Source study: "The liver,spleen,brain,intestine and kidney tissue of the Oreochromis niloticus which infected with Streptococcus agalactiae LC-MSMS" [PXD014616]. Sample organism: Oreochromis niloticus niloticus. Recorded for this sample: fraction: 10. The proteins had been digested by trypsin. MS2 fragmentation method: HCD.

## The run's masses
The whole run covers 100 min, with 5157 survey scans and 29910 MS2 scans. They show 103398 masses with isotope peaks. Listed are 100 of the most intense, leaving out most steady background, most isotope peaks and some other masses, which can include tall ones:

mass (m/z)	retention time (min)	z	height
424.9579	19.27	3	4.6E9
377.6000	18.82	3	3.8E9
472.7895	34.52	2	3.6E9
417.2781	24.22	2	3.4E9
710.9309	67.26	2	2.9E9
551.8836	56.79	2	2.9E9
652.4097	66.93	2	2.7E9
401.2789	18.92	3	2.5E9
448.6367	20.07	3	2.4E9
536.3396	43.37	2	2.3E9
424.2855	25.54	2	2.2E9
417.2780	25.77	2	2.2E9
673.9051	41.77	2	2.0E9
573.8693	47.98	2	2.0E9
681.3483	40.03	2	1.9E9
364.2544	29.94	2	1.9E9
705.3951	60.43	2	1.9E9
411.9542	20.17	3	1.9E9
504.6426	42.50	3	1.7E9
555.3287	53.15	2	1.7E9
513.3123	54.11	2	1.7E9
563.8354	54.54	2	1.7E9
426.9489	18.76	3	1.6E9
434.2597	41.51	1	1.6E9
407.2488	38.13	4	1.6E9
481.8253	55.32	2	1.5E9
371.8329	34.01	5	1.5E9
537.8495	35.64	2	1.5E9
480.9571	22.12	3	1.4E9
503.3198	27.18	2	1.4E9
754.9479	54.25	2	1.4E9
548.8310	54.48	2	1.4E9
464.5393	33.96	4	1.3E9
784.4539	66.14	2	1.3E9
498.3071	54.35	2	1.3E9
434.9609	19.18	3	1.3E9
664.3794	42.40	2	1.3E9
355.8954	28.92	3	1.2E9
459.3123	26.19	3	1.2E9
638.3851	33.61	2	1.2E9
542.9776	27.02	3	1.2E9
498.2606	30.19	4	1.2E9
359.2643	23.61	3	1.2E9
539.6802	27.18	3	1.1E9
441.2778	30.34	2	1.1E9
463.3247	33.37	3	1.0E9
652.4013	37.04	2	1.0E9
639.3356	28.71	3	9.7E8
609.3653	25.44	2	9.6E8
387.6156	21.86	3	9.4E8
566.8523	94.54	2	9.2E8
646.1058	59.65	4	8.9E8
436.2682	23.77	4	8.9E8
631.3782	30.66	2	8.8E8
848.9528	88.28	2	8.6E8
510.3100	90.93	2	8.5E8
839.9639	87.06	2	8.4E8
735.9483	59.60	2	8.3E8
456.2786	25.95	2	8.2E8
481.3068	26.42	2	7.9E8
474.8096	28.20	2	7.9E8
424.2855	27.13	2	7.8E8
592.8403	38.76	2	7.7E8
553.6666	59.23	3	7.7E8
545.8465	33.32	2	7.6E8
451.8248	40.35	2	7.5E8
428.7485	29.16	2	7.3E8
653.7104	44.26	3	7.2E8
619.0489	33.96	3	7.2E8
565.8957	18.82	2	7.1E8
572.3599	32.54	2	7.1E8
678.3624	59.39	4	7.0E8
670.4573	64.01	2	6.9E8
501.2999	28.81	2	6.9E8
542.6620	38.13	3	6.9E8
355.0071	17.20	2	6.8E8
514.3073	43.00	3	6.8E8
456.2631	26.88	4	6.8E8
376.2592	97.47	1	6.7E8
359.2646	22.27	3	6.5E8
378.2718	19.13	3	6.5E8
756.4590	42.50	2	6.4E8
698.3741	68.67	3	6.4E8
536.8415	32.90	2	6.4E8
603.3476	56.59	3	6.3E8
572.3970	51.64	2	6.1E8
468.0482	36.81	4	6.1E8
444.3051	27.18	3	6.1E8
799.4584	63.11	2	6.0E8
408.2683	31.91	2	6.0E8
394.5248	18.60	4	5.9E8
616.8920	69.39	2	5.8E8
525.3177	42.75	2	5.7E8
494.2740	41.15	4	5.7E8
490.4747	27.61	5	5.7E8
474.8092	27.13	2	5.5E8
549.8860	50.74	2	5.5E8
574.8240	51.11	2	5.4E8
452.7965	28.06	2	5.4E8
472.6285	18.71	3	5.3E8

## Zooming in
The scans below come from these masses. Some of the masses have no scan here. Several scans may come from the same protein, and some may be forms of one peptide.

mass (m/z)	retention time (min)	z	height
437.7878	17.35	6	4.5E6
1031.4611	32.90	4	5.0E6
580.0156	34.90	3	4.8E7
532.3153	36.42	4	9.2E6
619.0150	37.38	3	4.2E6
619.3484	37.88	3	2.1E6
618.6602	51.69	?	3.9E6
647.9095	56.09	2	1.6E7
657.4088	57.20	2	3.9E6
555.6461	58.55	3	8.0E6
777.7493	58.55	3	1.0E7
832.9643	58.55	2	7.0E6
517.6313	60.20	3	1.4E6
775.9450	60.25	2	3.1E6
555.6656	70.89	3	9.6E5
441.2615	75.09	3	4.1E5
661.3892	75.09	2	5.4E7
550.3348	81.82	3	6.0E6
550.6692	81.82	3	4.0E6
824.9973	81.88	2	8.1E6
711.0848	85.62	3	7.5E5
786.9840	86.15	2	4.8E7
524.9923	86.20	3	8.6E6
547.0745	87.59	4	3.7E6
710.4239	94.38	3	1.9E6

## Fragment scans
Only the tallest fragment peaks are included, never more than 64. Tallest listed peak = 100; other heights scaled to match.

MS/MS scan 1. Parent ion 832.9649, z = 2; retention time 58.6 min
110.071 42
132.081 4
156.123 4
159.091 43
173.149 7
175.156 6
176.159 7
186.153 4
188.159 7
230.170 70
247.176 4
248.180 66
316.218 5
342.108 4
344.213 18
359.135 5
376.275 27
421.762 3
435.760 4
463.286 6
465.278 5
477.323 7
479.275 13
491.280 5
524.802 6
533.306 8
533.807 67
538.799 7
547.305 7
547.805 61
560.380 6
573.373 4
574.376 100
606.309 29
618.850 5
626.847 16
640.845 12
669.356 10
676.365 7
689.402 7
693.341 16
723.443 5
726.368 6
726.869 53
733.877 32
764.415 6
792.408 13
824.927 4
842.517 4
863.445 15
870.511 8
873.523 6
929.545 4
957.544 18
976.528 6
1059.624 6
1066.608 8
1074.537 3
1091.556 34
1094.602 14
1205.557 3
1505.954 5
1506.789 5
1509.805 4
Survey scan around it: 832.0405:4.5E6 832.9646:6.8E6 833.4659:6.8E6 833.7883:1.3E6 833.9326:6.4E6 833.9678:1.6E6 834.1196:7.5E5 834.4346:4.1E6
Candidate peptides:
* (tmt)-NFDSVALDPTK(tmt) | 0.99
Labelled peaks:
mz,ion
574.376,y3
230.170,whole tag
1091.556,b8
606.309,b3
376.275,y1
344.213,b1
693.341,b4
863.445,b6
792.408,b5
689.402,y4
477.323,y2
764.415,a5
463.286,a2
873.523,y6
976.528,b7
1059.624,y8
491.280,b2
316.218,a1
1074.537,b8-NH3

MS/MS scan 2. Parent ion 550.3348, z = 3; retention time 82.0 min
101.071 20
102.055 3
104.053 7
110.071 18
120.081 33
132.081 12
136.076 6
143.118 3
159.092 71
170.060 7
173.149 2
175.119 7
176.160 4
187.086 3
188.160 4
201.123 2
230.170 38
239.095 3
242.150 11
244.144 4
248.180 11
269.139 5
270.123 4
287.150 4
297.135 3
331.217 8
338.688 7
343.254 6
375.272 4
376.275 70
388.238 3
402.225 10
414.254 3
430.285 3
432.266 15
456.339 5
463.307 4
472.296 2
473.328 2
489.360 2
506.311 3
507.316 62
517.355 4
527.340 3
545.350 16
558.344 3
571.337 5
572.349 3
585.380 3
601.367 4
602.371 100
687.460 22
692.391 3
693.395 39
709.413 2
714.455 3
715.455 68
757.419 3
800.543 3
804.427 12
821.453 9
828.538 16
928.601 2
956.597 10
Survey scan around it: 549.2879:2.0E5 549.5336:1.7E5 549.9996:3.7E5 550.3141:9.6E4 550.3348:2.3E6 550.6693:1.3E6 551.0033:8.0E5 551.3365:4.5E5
Candidate peptides:
* (tmt)-TTIGIIQWMK(tmt) | 0.99
Labelled peaks:
mz,ion
602.371,b4
159.092,Imm-W
376.275,y1
715.455,b5
507.316,y2
693.395,y3
230.170,whole tag
687.460,a5
101.071,Imm-Q
828.538,b6
545.350,b3
432.266,b2
804.427,y4-NH3
242.150,internal-IQ
956.597,b7
821.453,y4
331.217,b1
104.053,Imm-M
338.688,y3-NH3++
517.355,a3
414.254,b2-H2O
800.543,a6
527.340,b3-H2O
928.601,a7

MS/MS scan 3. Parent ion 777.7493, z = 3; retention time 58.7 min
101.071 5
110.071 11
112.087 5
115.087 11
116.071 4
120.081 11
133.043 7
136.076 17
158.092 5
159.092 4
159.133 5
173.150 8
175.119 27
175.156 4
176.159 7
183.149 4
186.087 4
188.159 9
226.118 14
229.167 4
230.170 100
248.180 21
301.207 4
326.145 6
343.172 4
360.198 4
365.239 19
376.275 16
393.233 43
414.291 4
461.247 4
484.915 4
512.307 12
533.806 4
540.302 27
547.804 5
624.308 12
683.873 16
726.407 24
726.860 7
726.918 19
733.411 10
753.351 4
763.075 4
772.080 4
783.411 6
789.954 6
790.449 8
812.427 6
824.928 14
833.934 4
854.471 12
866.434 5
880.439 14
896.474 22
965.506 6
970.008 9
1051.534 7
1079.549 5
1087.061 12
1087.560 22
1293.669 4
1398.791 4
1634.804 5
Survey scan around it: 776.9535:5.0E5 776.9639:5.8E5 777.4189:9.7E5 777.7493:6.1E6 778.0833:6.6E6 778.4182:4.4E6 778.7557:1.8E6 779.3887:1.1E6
Candidate peptides:
* (tmt)-YFPAGDK(tmt)EVIEYTGQR | 0.99
Labelled peaks:
mz,ion
230.170,whole tag
393.233,b1
175.119,y1
540.302,b2
726.407,y10++
896.474,y14++
365.239,a1
136.076,Imm-Y
683.873,b8++
880.439,b6
226.118,internal-PAG
854.471,b11++
512.307,a2
624.308,y5
120.081,Imm-F
733.411,b9++
970.008,y15++
790.449,b10++ isotope
965.506,y8
812.427,y12++
789.954,b10++
158.092,y1-NH3
866.434,y7
112.087,Imm-R-NH3
101.071,Imm-Q
343.172,y3-NH3
753.351,y6
772.080,precursor-NH3+++
186.087,internal-GQ
461.247,y4
360.198,y3

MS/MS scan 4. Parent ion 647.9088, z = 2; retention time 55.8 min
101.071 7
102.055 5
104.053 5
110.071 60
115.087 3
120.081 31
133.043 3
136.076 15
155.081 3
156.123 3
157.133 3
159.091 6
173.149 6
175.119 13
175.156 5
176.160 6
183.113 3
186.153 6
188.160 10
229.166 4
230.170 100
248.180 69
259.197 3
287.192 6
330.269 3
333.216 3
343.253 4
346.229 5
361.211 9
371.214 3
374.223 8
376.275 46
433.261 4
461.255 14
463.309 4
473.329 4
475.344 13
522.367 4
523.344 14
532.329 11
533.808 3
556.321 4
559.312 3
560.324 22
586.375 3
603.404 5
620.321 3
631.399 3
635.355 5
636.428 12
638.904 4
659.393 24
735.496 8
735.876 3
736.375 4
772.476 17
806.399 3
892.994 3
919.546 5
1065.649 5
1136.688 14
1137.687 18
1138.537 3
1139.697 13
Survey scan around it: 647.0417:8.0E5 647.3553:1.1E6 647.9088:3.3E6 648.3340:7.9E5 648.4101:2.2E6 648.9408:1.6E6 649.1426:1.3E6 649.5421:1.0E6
Candidate peptides:
* (tmt)-GSSVVLFK(tmt) | 0.99
Labelled peaks:
mz,ion
230.170,whole tag
376.275,y1
120.081,Imm-F
659.393,b5
560.324,b4
772.476,b6
523.344,y2
461.255,b3
636.428,y3
532.329,a4
374.223,b2
735.496,y4
287.192,b1
919.546,b7
346.229,a2
638.904,precursor-H2O++
433.261,a3
631.399,a5
259.197,a1

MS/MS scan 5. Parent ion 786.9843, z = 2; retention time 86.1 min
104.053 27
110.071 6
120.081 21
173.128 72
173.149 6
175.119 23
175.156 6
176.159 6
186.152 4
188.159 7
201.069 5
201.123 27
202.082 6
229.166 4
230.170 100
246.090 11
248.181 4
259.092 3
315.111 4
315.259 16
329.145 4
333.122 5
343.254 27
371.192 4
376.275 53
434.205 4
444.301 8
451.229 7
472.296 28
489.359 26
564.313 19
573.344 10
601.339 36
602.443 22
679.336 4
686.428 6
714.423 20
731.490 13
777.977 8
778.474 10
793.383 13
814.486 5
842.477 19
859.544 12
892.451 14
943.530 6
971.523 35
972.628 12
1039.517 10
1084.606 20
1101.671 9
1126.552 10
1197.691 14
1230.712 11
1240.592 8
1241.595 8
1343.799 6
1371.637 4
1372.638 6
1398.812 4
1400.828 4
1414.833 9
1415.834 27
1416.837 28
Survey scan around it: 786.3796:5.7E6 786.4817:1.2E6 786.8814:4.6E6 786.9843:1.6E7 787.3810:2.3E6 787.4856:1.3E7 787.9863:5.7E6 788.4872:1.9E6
Candidate peptides:
* (tmt)-LEELQELLK(tmt) | 0.99
Labelled peaks:
mz,ion
230.170,whole tag
376.275,y1
601.339,b3
971.523,b6
472.296,b2
343.254,b1
489.359,y2
602.443,y3
714.423,b4
1084.606,b7
842.477,b5
315.259,a1
1197.691,b8
731.490,y4
859.544,y5
972.628,y6
1230.712,y8
778.474,precursor-NH3++
573.344,a3
1101.671,y7
777.977,precursor-H2O++
444.301,a2
686.428,a4
943.530,a6
814.486,a5
371.192,internal-ELQ
259.092,internal-EE

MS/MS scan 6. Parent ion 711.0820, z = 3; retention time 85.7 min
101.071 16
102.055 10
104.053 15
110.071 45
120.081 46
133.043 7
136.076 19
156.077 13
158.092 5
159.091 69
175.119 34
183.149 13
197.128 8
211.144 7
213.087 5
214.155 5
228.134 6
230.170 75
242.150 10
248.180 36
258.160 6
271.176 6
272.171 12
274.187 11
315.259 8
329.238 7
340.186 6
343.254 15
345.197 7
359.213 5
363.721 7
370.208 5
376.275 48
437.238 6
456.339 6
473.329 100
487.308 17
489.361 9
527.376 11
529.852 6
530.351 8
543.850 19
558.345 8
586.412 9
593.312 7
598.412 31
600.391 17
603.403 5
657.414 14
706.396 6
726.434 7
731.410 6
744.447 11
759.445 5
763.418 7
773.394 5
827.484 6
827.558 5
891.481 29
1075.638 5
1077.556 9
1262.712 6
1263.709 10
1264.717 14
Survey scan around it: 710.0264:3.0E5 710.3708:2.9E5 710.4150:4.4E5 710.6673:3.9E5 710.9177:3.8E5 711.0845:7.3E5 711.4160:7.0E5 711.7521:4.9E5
Candidate peptides:
* (tmt)-LNTVSM(ox)WVQLQIPK(tmt) | 0.99
Labelled peaks:
mz,ion
473.329,y2
230.170,whole tag
159.091,Imm-W
376.275,y1
891.481,b6
101.071,Imm-Q
343.254,b1
104.053,Imm-M
657.414,b4
744.447,b5
586.412,y3
1077.556,b7
530.351,a3
558.345,b3
315.259,a1
726.434,b5-H2O
827.484,b6-CH4SO
370.208,internal-QLQ
827.558,y5

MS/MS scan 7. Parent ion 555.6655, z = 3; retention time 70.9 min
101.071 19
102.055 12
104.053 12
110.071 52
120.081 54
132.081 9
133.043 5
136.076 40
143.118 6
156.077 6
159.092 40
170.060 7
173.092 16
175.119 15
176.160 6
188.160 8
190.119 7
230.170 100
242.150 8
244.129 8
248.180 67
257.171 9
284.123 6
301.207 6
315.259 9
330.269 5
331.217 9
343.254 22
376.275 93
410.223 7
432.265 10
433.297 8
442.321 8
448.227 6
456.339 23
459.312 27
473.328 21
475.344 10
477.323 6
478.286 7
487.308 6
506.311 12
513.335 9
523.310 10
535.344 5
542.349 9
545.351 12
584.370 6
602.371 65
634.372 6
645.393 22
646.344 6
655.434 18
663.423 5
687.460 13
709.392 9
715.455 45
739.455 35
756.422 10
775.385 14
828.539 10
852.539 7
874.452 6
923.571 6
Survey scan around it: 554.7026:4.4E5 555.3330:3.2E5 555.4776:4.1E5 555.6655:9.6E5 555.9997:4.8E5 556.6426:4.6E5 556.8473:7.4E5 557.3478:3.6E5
Against scan 2, this peptide measures about 15.99 Da heavier. Recurring here: that scan's b1, b2, b3, b4, b5, b6 and y1. Shifted by that mass: that scan's y2 to 523.310, y3 to 709.392.
Candidate peptides:
* (tmt)-TTIGIIQWM(ox)K(tmt) | 0.99
Labelled peaks:
mz,ion
230.170,whole tag
376.275,y1
602.371,b4
715.455,b5
159.092,Imm-W
459.312,y2-CH4SO
645.393,y3-CH4SO
101.071,Imm-Q
687.460,a5
545.351,b3
104.053,Imm-M
523.310,y2
432.265,b2
828.539,b6
709.392,y3
331.217,b1

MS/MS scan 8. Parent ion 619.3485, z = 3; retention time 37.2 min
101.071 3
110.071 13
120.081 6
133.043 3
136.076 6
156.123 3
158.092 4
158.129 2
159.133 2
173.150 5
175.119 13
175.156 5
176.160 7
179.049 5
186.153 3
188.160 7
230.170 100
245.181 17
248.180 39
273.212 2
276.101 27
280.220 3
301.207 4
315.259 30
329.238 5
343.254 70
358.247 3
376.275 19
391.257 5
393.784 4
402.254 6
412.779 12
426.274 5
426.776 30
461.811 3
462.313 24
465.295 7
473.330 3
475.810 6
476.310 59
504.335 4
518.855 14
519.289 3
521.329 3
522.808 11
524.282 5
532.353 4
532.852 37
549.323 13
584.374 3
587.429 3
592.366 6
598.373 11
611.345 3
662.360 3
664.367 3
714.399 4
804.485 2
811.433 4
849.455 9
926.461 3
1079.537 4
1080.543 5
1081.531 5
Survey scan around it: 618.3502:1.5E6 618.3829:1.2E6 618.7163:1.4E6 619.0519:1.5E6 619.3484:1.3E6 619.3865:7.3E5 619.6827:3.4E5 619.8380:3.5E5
Candidate peptides:
* (tmt)-K(tmt)QVDDFC(cam)QK(tmt) at M+1 | 0.90
Labelled peaks:
mz,ion
230.170,whole tag
376.275,y1
522.808,b5++
465.295,b4++
120.081,Imm-F
504.335,y2
811.433,y4
664.367,y3
101.071,Imm-Q
926.461,y5
587.429,b1
133.043,Imm-C(cam)
358.247,b2++

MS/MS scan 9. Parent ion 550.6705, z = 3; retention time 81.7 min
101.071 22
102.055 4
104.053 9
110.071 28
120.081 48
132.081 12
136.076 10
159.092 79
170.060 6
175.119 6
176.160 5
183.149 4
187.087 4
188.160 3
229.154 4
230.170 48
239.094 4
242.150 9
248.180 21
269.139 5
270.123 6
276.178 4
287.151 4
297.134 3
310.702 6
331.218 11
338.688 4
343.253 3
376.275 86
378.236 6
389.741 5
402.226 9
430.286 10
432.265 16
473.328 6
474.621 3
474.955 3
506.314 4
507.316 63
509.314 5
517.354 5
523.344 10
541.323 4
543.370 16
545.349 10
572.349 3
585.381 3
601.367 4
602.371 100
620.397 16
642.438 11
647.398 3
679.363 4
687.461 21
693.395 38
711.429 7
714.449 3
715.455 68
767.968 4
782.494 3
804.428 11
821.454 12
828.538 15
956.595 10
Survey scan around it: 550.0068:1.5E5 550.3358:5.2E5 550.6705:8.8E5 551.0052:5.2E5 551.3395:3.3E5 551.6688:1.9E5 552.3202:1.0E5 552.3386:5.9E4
Candidate peptides:
* (tmt)-TTIGIIQWMK(tmt) at M+1 | 0.99
Labelled peaks:
mz,ion
602.371,b4
376.275,y1
159.092,Imm-W
715.455,b5
507.316,y2
230.170,whole tag
693.395,y3
101.071,Imm-Q
687.461,a5
432.265,b2
828.538,b6
821.454,y4
804.428,y4-NH3
331.218,b1
545.349,b3
956.595,b7
242.150,internal-IQ
104.053,Imm-M
517.354,a3
338.688,y3-NH3++

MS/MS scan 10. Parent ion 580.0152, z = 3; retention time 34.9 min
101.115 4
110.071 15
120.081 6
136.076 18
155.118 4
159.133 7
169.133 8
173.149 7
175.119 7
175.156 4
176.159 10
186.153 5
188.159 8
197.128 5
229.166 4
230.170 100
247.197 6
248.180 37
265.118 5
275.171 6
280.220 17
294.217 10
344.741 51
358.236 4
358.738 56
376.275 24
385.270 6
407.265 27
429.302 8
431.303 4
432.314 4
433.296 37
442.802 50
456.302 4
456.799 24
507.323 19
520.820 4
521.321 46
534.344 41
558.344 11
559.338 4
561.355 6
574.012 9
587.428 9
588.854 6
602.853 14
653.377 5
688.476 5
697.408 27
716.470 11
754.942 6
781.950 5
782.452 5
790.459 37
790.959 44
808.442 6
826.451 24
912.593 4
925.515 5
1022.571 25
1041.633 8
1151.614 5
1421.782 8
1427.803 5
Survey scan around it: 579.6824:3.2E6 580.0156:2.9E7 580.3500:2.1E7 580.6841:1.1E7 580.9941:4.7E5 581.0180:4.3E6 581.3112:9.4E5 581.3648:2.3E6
Candidate peptides:
* (tmt)-K(tmt)EPVEYTGK(tmt) | 0.99
Labelled peaks:
mz,ion
230.170,whole tag
358.738,b2++
521.321,b5++
534.344,y3
433.296,y2
407.265,b3++
697.408,y4
1022.571,y7
376.275,y1
456.799,b4++
826.451,y5
136.076,Imm-Y
602.853,b6++
716.470,b2
294.217,b1++
574.012,precursor-H2O+++
587.428,b1
169.133,internal-PV-CO
1041.633,b5
808.442,y5-H2O
925.515,y6
653.377,b7++
265.118,internal-YT
688.476,a2
197.128,internal-PV
1151.614,y8
912.593,b4

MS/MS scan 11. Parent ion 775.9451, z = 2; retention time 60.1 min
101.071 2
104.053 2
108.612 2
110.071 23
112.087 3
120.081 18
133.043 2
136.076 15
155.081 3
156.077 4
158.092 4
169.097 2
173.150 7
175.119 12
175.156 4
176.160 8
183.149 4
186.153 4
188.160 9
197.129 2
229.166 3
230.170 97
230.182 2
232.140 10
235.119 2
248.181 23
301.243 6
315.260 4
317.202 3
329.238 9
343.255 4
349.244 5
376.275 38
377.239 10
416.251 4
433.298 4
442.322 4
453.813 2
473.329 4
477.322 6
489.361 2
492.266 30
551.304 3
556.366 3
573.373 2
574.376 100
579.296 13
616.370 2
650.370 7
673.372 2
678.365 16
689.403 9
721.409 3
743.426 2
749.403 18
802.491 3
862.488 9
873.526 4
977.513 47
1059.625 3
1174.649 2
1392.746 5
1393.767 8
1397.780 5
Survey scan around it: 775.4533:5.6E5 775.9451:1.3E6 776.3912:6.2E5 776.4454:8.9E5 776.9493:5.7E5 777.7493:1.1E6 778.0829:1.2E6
Relative to scan 1, the neutral mass is about 114.04 Da lighter. The peaks in common include that scan's y1, y2, y3, y4, y6 and y8. Moved by the same mass: that scan's b2 to 377.239 (b1 here), b3 to 492.266 (b2 here), b4 to 579.296 (b3 here), b5 to 678.365 (b4 here), b6 to 749.403 (b5 here).
Candidate peptides:
* (tmt)-FDSVALDPTK(tmt) | 0.99
Labelled peaks:
mz,ion
574.376,y3
230.170,whole tag
977.513,b7
376.275,y1
492.266,b2
749.403,b5
120.081,Imm-F
678.365,b4
579.296,b3
377.239,b1
862.488,b6
689.403,y4
650.370,a4
477.322,y2
349.244,a1
873.526,y6
802.491,y5
721.409,a5
1059.625,y8
556.366,y3-H2O
551.304,a3
1174.649,y9

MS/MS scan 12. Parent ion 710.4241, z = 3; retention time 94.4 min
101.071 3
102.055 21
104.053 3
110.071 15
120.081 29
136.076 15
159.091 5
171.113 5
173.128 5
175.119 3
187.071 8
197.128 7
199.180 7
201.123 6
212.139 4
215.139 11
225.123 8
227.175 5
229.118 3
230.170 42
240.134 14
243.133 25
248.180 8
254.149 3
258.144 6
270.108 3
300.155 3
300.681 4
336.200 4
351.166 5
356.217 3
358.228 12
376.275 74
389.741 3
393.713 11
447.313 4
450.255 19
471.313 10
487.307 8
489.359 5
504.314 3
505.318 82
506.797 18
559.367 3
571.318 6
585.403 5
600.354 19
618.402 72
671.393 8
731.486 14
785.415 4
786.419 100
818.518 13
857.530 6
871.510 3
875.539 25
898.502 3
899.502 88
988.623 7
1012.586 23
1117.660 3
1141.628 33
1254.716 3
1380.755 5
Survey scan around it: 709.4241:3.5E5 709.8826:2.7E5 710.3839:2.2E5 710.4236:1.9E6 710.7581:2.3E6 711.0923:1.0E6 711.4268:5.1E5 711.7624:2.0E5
Candidate peptides:
* (tmt)-QLEADLLELGSLLEK(tmt) | 0.99
Labelled peaks:
mz,ion
786.419,b5
899.502,b6
505.318,y2
376.275,y1
618.402,y3
230.170,whole tag
1141.628,b8
243.133,internal-LE
875.539,y6
1012.586,b7
102.055,Imm-E
600.354,b3
731.486,y4
240.134,internal-LGS-H2O
818.518,y5
358.228,b1
215.139,internal-LE-CO
471.313,b2
487.307,y2-H2O
671.393,b4
187.071,internal-AD
225.123,internal-LE-H2O
199.180,internal-LL-CO
988.623,y7
857.530,y6-H2O
258.144,internal-LGS
201.123,internal-SL
173.128,internal-SL-CO
171.113,internal-LG
1380.755,b11-H2O
227.175,internal-LL
871.510,a6
300.155,internal-ADL
101.071,Imm-Q
356.217,internal-LLE
1117.660,y8
229.118,internal-DL
1254.716,b9

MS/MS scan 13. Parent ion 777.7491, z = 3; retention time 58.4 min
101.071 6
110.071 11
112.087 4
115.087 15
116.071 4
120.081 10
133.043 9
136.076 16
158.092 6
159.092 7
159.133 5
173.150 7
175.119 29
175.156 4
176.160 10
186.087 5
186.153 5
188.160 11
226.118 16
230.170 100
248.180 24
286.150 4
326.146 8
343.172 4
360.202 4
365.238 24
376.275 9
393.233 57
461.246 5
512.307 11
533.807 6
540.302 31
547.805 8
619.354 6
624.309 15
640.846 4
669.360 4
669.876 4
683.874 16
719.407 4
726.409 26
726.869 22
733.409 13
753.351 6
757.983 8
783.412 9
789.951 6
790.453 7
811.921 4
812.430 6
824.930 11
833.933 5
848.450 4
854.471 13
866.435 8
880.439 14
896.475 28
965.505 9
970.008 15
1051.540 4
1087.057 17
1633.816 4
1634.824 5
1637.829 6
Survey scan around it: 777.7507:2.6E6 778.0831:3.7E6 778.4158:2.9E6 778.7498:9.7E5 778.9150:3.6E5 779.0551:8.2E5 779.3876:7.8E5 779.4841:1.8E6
Same precursor as scan 3 and at about the same time. Recurring here: scan 3's y5, y6, y7, y8, y10++, y12++, y14++ and y15++.
Candidate peptides:
* (tmt)-YFPAGDK(tmt)EVIEYTGQR | 0.99
Labelled peaks:
mz,ion
230.170,whole tag
393.233,b1
540.302,b2
175.119,y1
896.475,y14++
726.409,y10++
365.238,a1
226.118,internal-PAG
136.076,Imm-Y
683.874,b8++
624.309,y5
970.008,y15++
880.439,b6
854.471,b11++
733.409,b9++
512.307,a2
120.081,Imm-F
965.505,y8
866.435,y7
790.453,b10++ isotope
158.092,y1-NH3
789.951,b10++
619.354,b7++
753.351,y6
812.430,y12++
101.071,Imm-Q
186.087,internal-GQ
461.246,y4
286.150,y2-NH3
112.087,Imm-R-NH3
360.202,y3
343.172,y3-NH3

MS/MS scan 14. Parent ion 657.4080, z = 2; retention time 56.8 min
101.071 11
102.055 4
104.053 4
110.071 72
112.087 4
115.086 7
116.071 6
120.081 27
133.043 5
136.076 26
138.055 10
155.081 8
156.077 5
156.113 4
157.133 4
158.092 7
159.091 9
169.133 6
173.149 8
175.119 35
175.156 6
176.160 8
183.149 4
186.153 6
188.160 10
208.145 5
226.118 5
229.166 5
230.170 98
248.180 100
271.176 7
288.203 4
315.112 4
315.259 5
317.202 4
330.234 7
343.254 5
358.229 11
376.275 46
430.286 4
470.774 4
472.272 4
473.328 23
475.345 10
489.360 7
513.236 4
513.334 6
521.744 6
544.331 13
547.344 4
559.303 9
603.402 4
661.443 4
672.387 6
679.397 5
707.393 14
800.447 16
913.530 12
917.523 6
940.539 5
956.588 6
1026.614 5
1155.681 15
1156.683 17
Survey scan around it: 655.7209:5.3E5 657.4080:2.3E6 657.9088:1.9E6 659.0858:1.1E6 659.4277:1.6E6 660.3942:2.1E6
Candidate peptides:
* (tmt)-QNSLQLIIR | 0.99
Labelled peaks:
mz,ion
230.170,whole tag
175.119,y1
800.447,b5
913.530,b6
101.071,Imm-Q
358.229,b1
559.303,b3
330.234,a1
271.176,y2-NH3
158.092,y1-NH3
956.588,y8
672.387,b4
1026.614,b7
288.203,y2
112.087,Imm-R-NH3
472.272,b2

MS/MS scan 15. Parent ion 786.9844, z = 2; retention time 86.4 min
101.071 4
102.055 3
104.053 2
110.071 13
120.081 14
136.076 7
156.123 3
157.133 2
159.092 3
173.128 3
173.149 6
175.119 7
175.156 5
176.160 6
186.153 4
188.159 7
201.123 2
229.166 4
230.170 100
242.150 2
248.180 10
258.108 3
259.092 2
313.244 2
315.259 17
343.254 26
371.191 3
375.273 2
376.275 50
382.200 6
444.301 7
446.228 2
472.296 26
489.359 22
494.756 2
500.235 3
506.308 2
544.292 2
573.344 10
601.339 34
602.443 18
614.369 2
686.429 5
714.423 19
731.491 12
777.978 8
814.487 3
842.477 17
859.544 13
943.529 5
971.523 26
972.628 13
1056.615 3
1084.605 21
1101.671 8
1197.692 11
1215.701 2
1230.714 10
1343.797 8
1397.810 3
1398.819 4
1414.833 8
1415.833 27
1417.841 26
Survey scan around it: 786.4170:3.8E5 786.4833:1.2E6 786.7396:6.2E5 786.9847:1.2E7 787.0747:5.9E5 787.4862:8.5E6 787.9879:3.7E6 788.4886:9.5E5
Same precursor as scan 5 and at about the same time. Recurring here: scan 5's y1, y2, y3, y4, y5, y6, y7 and y8.
Candidate peptides:
* (tmt)-LEELQELLK(tmt) | 0.99
Labelled peaks:
mz,ion
230.170,whole tag
376.275,y1
601.339,b3
472.296,b2
971.523,b6
343.254,b1
489.359,y2
1084.605,b7
714.423,b4
602.443,y3
842.477,b5
315.259,a1
859.544,y5
972.628,y6
731.491,y4
1197.692,b8
1230.714,y8
573.344,a3
777.978,precursor-H2O++
1101.671,y7
444.301,a2
686.429,a4
943.529,a6
101.071,Imm-Q
371.191,internal-ELQ
102.055,Imm-E
258.108,internal-QE
814.487,a5
1056.615,a7
500.235,internal-EELQ
259.092,internal-EE
242.150,internal-LQ

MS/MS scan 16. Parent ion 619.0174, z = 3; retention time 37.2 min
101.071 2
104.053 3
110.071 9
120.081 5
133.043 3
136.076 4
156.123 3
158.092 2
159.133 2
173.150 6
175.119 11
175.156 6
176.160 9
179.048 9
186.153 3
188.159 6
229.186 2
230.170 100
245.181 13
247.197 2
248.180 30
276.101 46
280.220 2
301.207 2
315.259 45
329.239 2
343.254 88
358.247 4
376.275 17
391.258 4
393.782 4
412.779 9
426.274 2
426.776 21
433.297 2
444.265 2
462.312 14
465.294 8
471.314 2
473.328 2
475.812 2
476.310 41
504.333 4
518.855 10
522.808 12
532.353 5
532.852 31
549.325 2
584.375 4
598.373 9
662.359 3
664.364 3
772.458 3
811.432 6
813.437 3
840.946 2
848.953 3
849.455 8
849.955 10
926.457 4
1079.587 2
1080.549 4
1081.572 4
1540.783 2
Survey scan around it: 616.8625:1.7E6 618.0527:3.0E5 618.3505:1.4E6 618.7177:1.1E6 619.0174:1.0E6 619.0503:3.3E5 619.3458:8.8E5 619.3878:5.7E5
Candidate peptides:
* (tmt)-K(tmt)QVDDFC(cam)QK(tmt) | 0.90
Labelled peaks:
mz,ion
230.170,whole tag
376.275,y1
522.808,b5++
465.294,b4++
811.432,y4
120.081,Imm-F
926.457,y5
504.333,y2
358.247,b2++
664.364,y3
133.043,Imm-C(cam)
101.071,Imm-Q

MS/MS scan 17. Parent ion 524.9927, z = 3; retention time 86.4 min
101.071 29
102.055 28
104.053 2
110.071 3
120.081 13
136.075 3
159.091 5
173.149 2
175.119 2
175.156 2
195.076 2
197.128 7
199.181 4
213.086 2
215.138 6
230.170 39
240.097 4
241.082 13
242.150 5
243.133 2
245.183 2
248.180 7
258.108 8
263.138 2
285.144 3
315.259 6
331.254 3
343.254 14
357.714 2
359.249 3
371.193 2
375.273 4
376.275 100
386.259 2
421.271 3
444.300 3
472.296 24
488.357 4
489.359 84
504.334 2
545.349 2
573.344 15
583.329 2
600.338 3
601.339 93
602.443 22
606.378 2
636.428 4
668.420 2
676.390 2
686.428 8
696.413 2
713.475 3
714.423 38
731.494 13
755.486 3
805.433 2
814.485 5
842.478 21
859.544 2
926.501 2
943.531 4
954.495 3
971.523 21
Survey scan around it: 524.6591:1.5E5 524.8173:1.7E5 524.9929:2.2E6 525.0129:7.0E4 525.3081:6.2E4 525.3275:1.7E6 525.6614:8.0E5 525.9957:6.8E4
Same neutral mass as scan 15, in a different charge state and at about the same time. Shared peaks include that scan's b3, b4, b5, b6, y1, y2, y3 and y5.
Candidate peptides:
* (tmt)-LEELQELLK(tmt) | 0.99
Labelled peaks:
mz,ion
376.275,y1
601.339,b3
489.359,y2
230.170,whole tag
714.423,b4
101.071,Imm-Q
102.055,Imm-E
472.296,b2
602.443,y3
842.478,b5
971.523,b6
573.344,a3
343.254,b1
686.428,a4
258.108,internal-QE
215.138,internal-EL-CO
315.259,a1
242.150,internal-LQ
814.485,a5
943.531,a6
240.097,internal-QE-H2O
359.249,y1-NH3
444.300,a2
713.475,y4-H2O
954.495,b6-NH3
421.271,y5-H2O++
583.329,b3-H2O
696.413,b4-H2O
245.183,y2++
243.133,internal-EL
859.544,y5
371.193,internal-ELQ

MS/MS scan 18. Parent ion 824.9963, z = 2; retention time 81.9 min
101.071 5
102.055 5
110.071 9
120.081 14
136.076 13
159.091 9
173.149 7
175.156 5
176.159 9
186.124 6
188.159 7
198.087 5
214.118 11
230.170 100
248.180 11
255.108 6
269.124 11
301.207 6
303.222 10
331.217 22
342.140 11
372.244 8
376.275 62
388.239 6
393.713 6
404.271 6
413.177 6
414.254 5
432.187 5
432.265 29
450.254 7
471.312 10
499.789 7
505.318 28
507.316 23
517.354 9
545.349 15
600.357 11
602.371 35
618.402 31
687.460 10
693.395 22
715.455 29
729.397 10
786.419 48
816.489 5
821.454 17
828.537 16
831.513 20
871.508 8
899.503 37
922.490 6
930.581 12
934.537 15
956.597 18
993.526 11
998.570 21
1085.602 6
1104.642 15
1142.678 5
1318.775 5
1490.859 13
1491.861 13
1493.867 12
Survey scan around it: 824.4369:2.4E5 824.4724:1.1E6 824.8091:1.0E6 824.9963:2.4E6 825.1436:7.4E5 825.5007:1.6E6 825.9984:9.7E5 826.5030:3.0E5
Same neutral mass as scan 2, in a different charge state and at about the same time. The peaks in common include scan 2's b4, b5, b6, b7, y1, y2, y3 and y4.
Candidate peptides:
* (tmt)-TTIGIIQWMK(tmt) | 0.99
Labelled peaks:
mz,ion
230.170,whole tag
376.275,y1
602.371,b4
715.455,b5
432.265,b2
507.316,y2
331.217,b1
693.395,y3
956.597,b7
821.454,y4
828.537,b6
545.349,b3
934.537,y5
1104.642,y7
303.222,a1
687.460,a5
159.091,Imm-W
517.354,a3
404.271,a2
1318.775,y9
101.071,Imm-Q
816.489,precursor-NH3++
414.254,b2-H2O
1142.678,b8

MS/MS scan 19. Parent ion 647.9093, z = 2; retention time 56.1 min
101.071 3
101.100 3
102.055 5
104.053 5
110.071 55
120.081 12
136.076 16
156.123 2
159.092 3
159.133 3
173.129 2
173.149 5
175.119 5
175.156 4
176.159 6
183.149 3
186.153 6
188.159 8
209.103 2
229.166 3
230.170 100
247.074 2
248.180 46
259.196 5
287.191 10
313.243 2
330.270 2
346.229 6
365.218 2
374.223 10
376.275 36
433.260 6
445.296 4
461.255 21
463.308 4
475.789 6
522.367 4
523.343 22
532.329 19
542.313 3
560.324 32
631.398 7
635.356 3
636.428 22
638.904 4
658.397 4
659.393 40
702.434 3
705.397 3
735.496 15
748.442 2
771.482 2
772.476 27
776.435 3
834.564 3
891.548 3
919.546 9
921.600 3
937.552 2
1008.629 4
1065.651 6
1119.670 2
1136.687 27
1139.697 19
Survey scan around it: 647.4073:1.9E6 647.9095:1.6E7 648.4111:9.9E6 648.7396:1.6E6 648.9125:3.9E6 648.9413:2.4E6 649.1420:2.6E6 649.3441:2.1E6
The same precursor as scan 4 and at about the same time. Shared peaks include that scan's b4, b5, b6, b7, y1, y2, y3 and y4.
Candidate peptides:
* (tmt)-GSSVVLFK(tmt) | 0.99
Labelled peaks:
mz,ion
230.170,whole tag
659.393,b5
376.275,y1
560.324,b4
772.476,b6
523.343,y2
636.428,y3
461.255,b3
532.329,a4
735.496,y4
120.081,Imm-F
287.191,b1
374.223,b2
919.546,b7
631.398,a5
346.229,a2
433.260,a3
259.196,a1
638.904,precursor-H2O++
1008.629,y7
542.313,b4-H2O
921.600,y6
834.564,y5
891.548,a7

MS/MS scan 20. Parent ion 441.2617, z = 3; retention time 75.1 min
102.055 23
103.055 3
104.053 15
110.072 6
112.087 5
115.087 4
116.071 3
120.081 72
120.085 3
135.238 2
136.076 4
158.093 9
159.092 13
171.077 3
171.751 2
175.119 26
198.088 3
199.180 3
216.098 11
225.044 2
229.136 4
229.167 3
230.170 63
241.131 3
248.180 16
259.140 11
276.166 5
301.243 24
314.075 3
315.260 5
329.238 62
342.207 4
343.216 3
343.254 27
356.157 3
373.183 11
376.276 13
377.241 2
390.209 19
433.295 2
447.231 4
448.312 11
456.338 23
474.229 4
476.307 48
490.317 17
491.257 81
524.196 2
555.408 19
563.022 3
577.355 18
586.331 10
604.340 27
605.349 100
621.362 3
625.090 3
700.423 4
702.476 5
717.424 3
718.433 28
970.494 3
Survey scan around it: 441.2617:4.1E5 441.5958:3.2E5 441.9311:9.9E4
Candidate peptides:
* (tmt)-VFELLTNTR | 0.99
Labelled peaks:
mz,ion
605.349,b3
491.257,y4
120.081,Imm-F
230.170,whole tag
329.238,b1
476.307,b2
718.433,b4
604.340,y5
175.119,y1
301.243,a1
102.055,Imm-E
390.209,y3
577.355,a3
259.140,y2-NH3
373.183,y3-NH3
216.098,internal-TN
448.312,a2
586.331,y5-H2O
158.093,y1-NH3
276.166,y2
112.087,Imm-R-NH3
700.423,b4-H2O
474.229,y4-NH3
198.088,internal-TN-H2O
717.424,y6

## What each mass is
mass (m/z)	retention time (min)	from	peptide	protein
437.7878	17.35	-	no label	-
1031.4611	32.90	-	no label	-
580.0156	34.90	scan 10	(tmt)-K(tmt)EPVEYTGK(tmt)	pdia2
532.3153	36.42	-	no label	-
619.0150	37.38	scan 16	(tmt)-K(tmt)QVDDFC(cam)QK(tmt)	PSME1
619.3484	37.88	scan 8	(tmt)-K(tmt)QVDDFC(cam)QK(tmt) at M+1	PSME1
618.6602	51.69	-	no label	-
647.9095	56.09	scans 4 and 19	(tmt)-GSSVVLFK(tmt)	pdia2
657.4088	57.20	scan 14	(tmt)-QNSLQLIIR	pdia2
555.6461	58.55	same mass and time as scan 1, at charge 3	(tmt)-NFDSVALDPTK(tmt)	pdia2
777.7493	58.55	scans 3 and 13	(tmt)-YFPAGDK(tmt)EVIEYTGQR	pdia2
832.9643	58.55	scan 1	(tmt)-NFDSVALDPTK(tmt)	pdia2
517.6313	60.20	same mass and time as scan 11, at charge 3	(tmt)-FDSVALDPTK(tmt)	pdia2
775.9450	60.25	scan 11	(tmt)-FDSVALDPTK(tmt)	pdia2
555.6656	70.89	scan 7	(tmt)-TTIGIIQWM(ox)K(tmt)	pdia2
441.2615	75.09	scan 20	(tmt)-VFELLTNTR	PSME1
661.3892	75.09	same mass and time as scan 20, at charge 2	(tmt)-VFELLTNTR	PSME1
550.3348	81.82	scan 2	(tmt)-TTIGIIQWMK(tmt)	pdia2
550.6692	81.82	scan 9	(tmt)-TTIGIIQWMK(tmt) at M+1	pdia2
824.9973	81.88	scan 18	(tmt)-TTIGIIQWMK(tmt)	pdia2
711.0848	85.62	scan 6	(tmt)-LNTVSM(ox)WVQLQIPK(tmt)	PSME1
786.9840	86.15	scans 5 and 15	(tmt)-LEELQELLK(tmt)	PSME1
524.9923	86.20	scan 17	(tmt)-LEELQELLK(tmt)	PSME1
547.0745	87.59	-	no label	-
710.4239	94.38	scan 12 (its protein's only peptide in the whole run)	(tmt)-QLEADLLELGSLLEK(tmt)	CACYBP (rests on one peptide)

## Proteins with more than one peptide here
- Scans 1, 2, 3, 4, 7, 9, 10, 11, 13, 14, 18 and 19: 7 peptides of Protein disulfide-isomerase (pdia2, A0A669BXF7). These scans cover residues 147-155, 157-166, 236-243, 271-279, 416-426 and 485-500 of its 598 residues.
- Scans 5, 6, 8, 15, 16, 17 and 20: 4 peptides of Proteasome activator complex subunit 1 (PSME1, I3JMY4). These scans cover residues 12-20, 37-45, 128-141 and 156-164 of its 249 residues.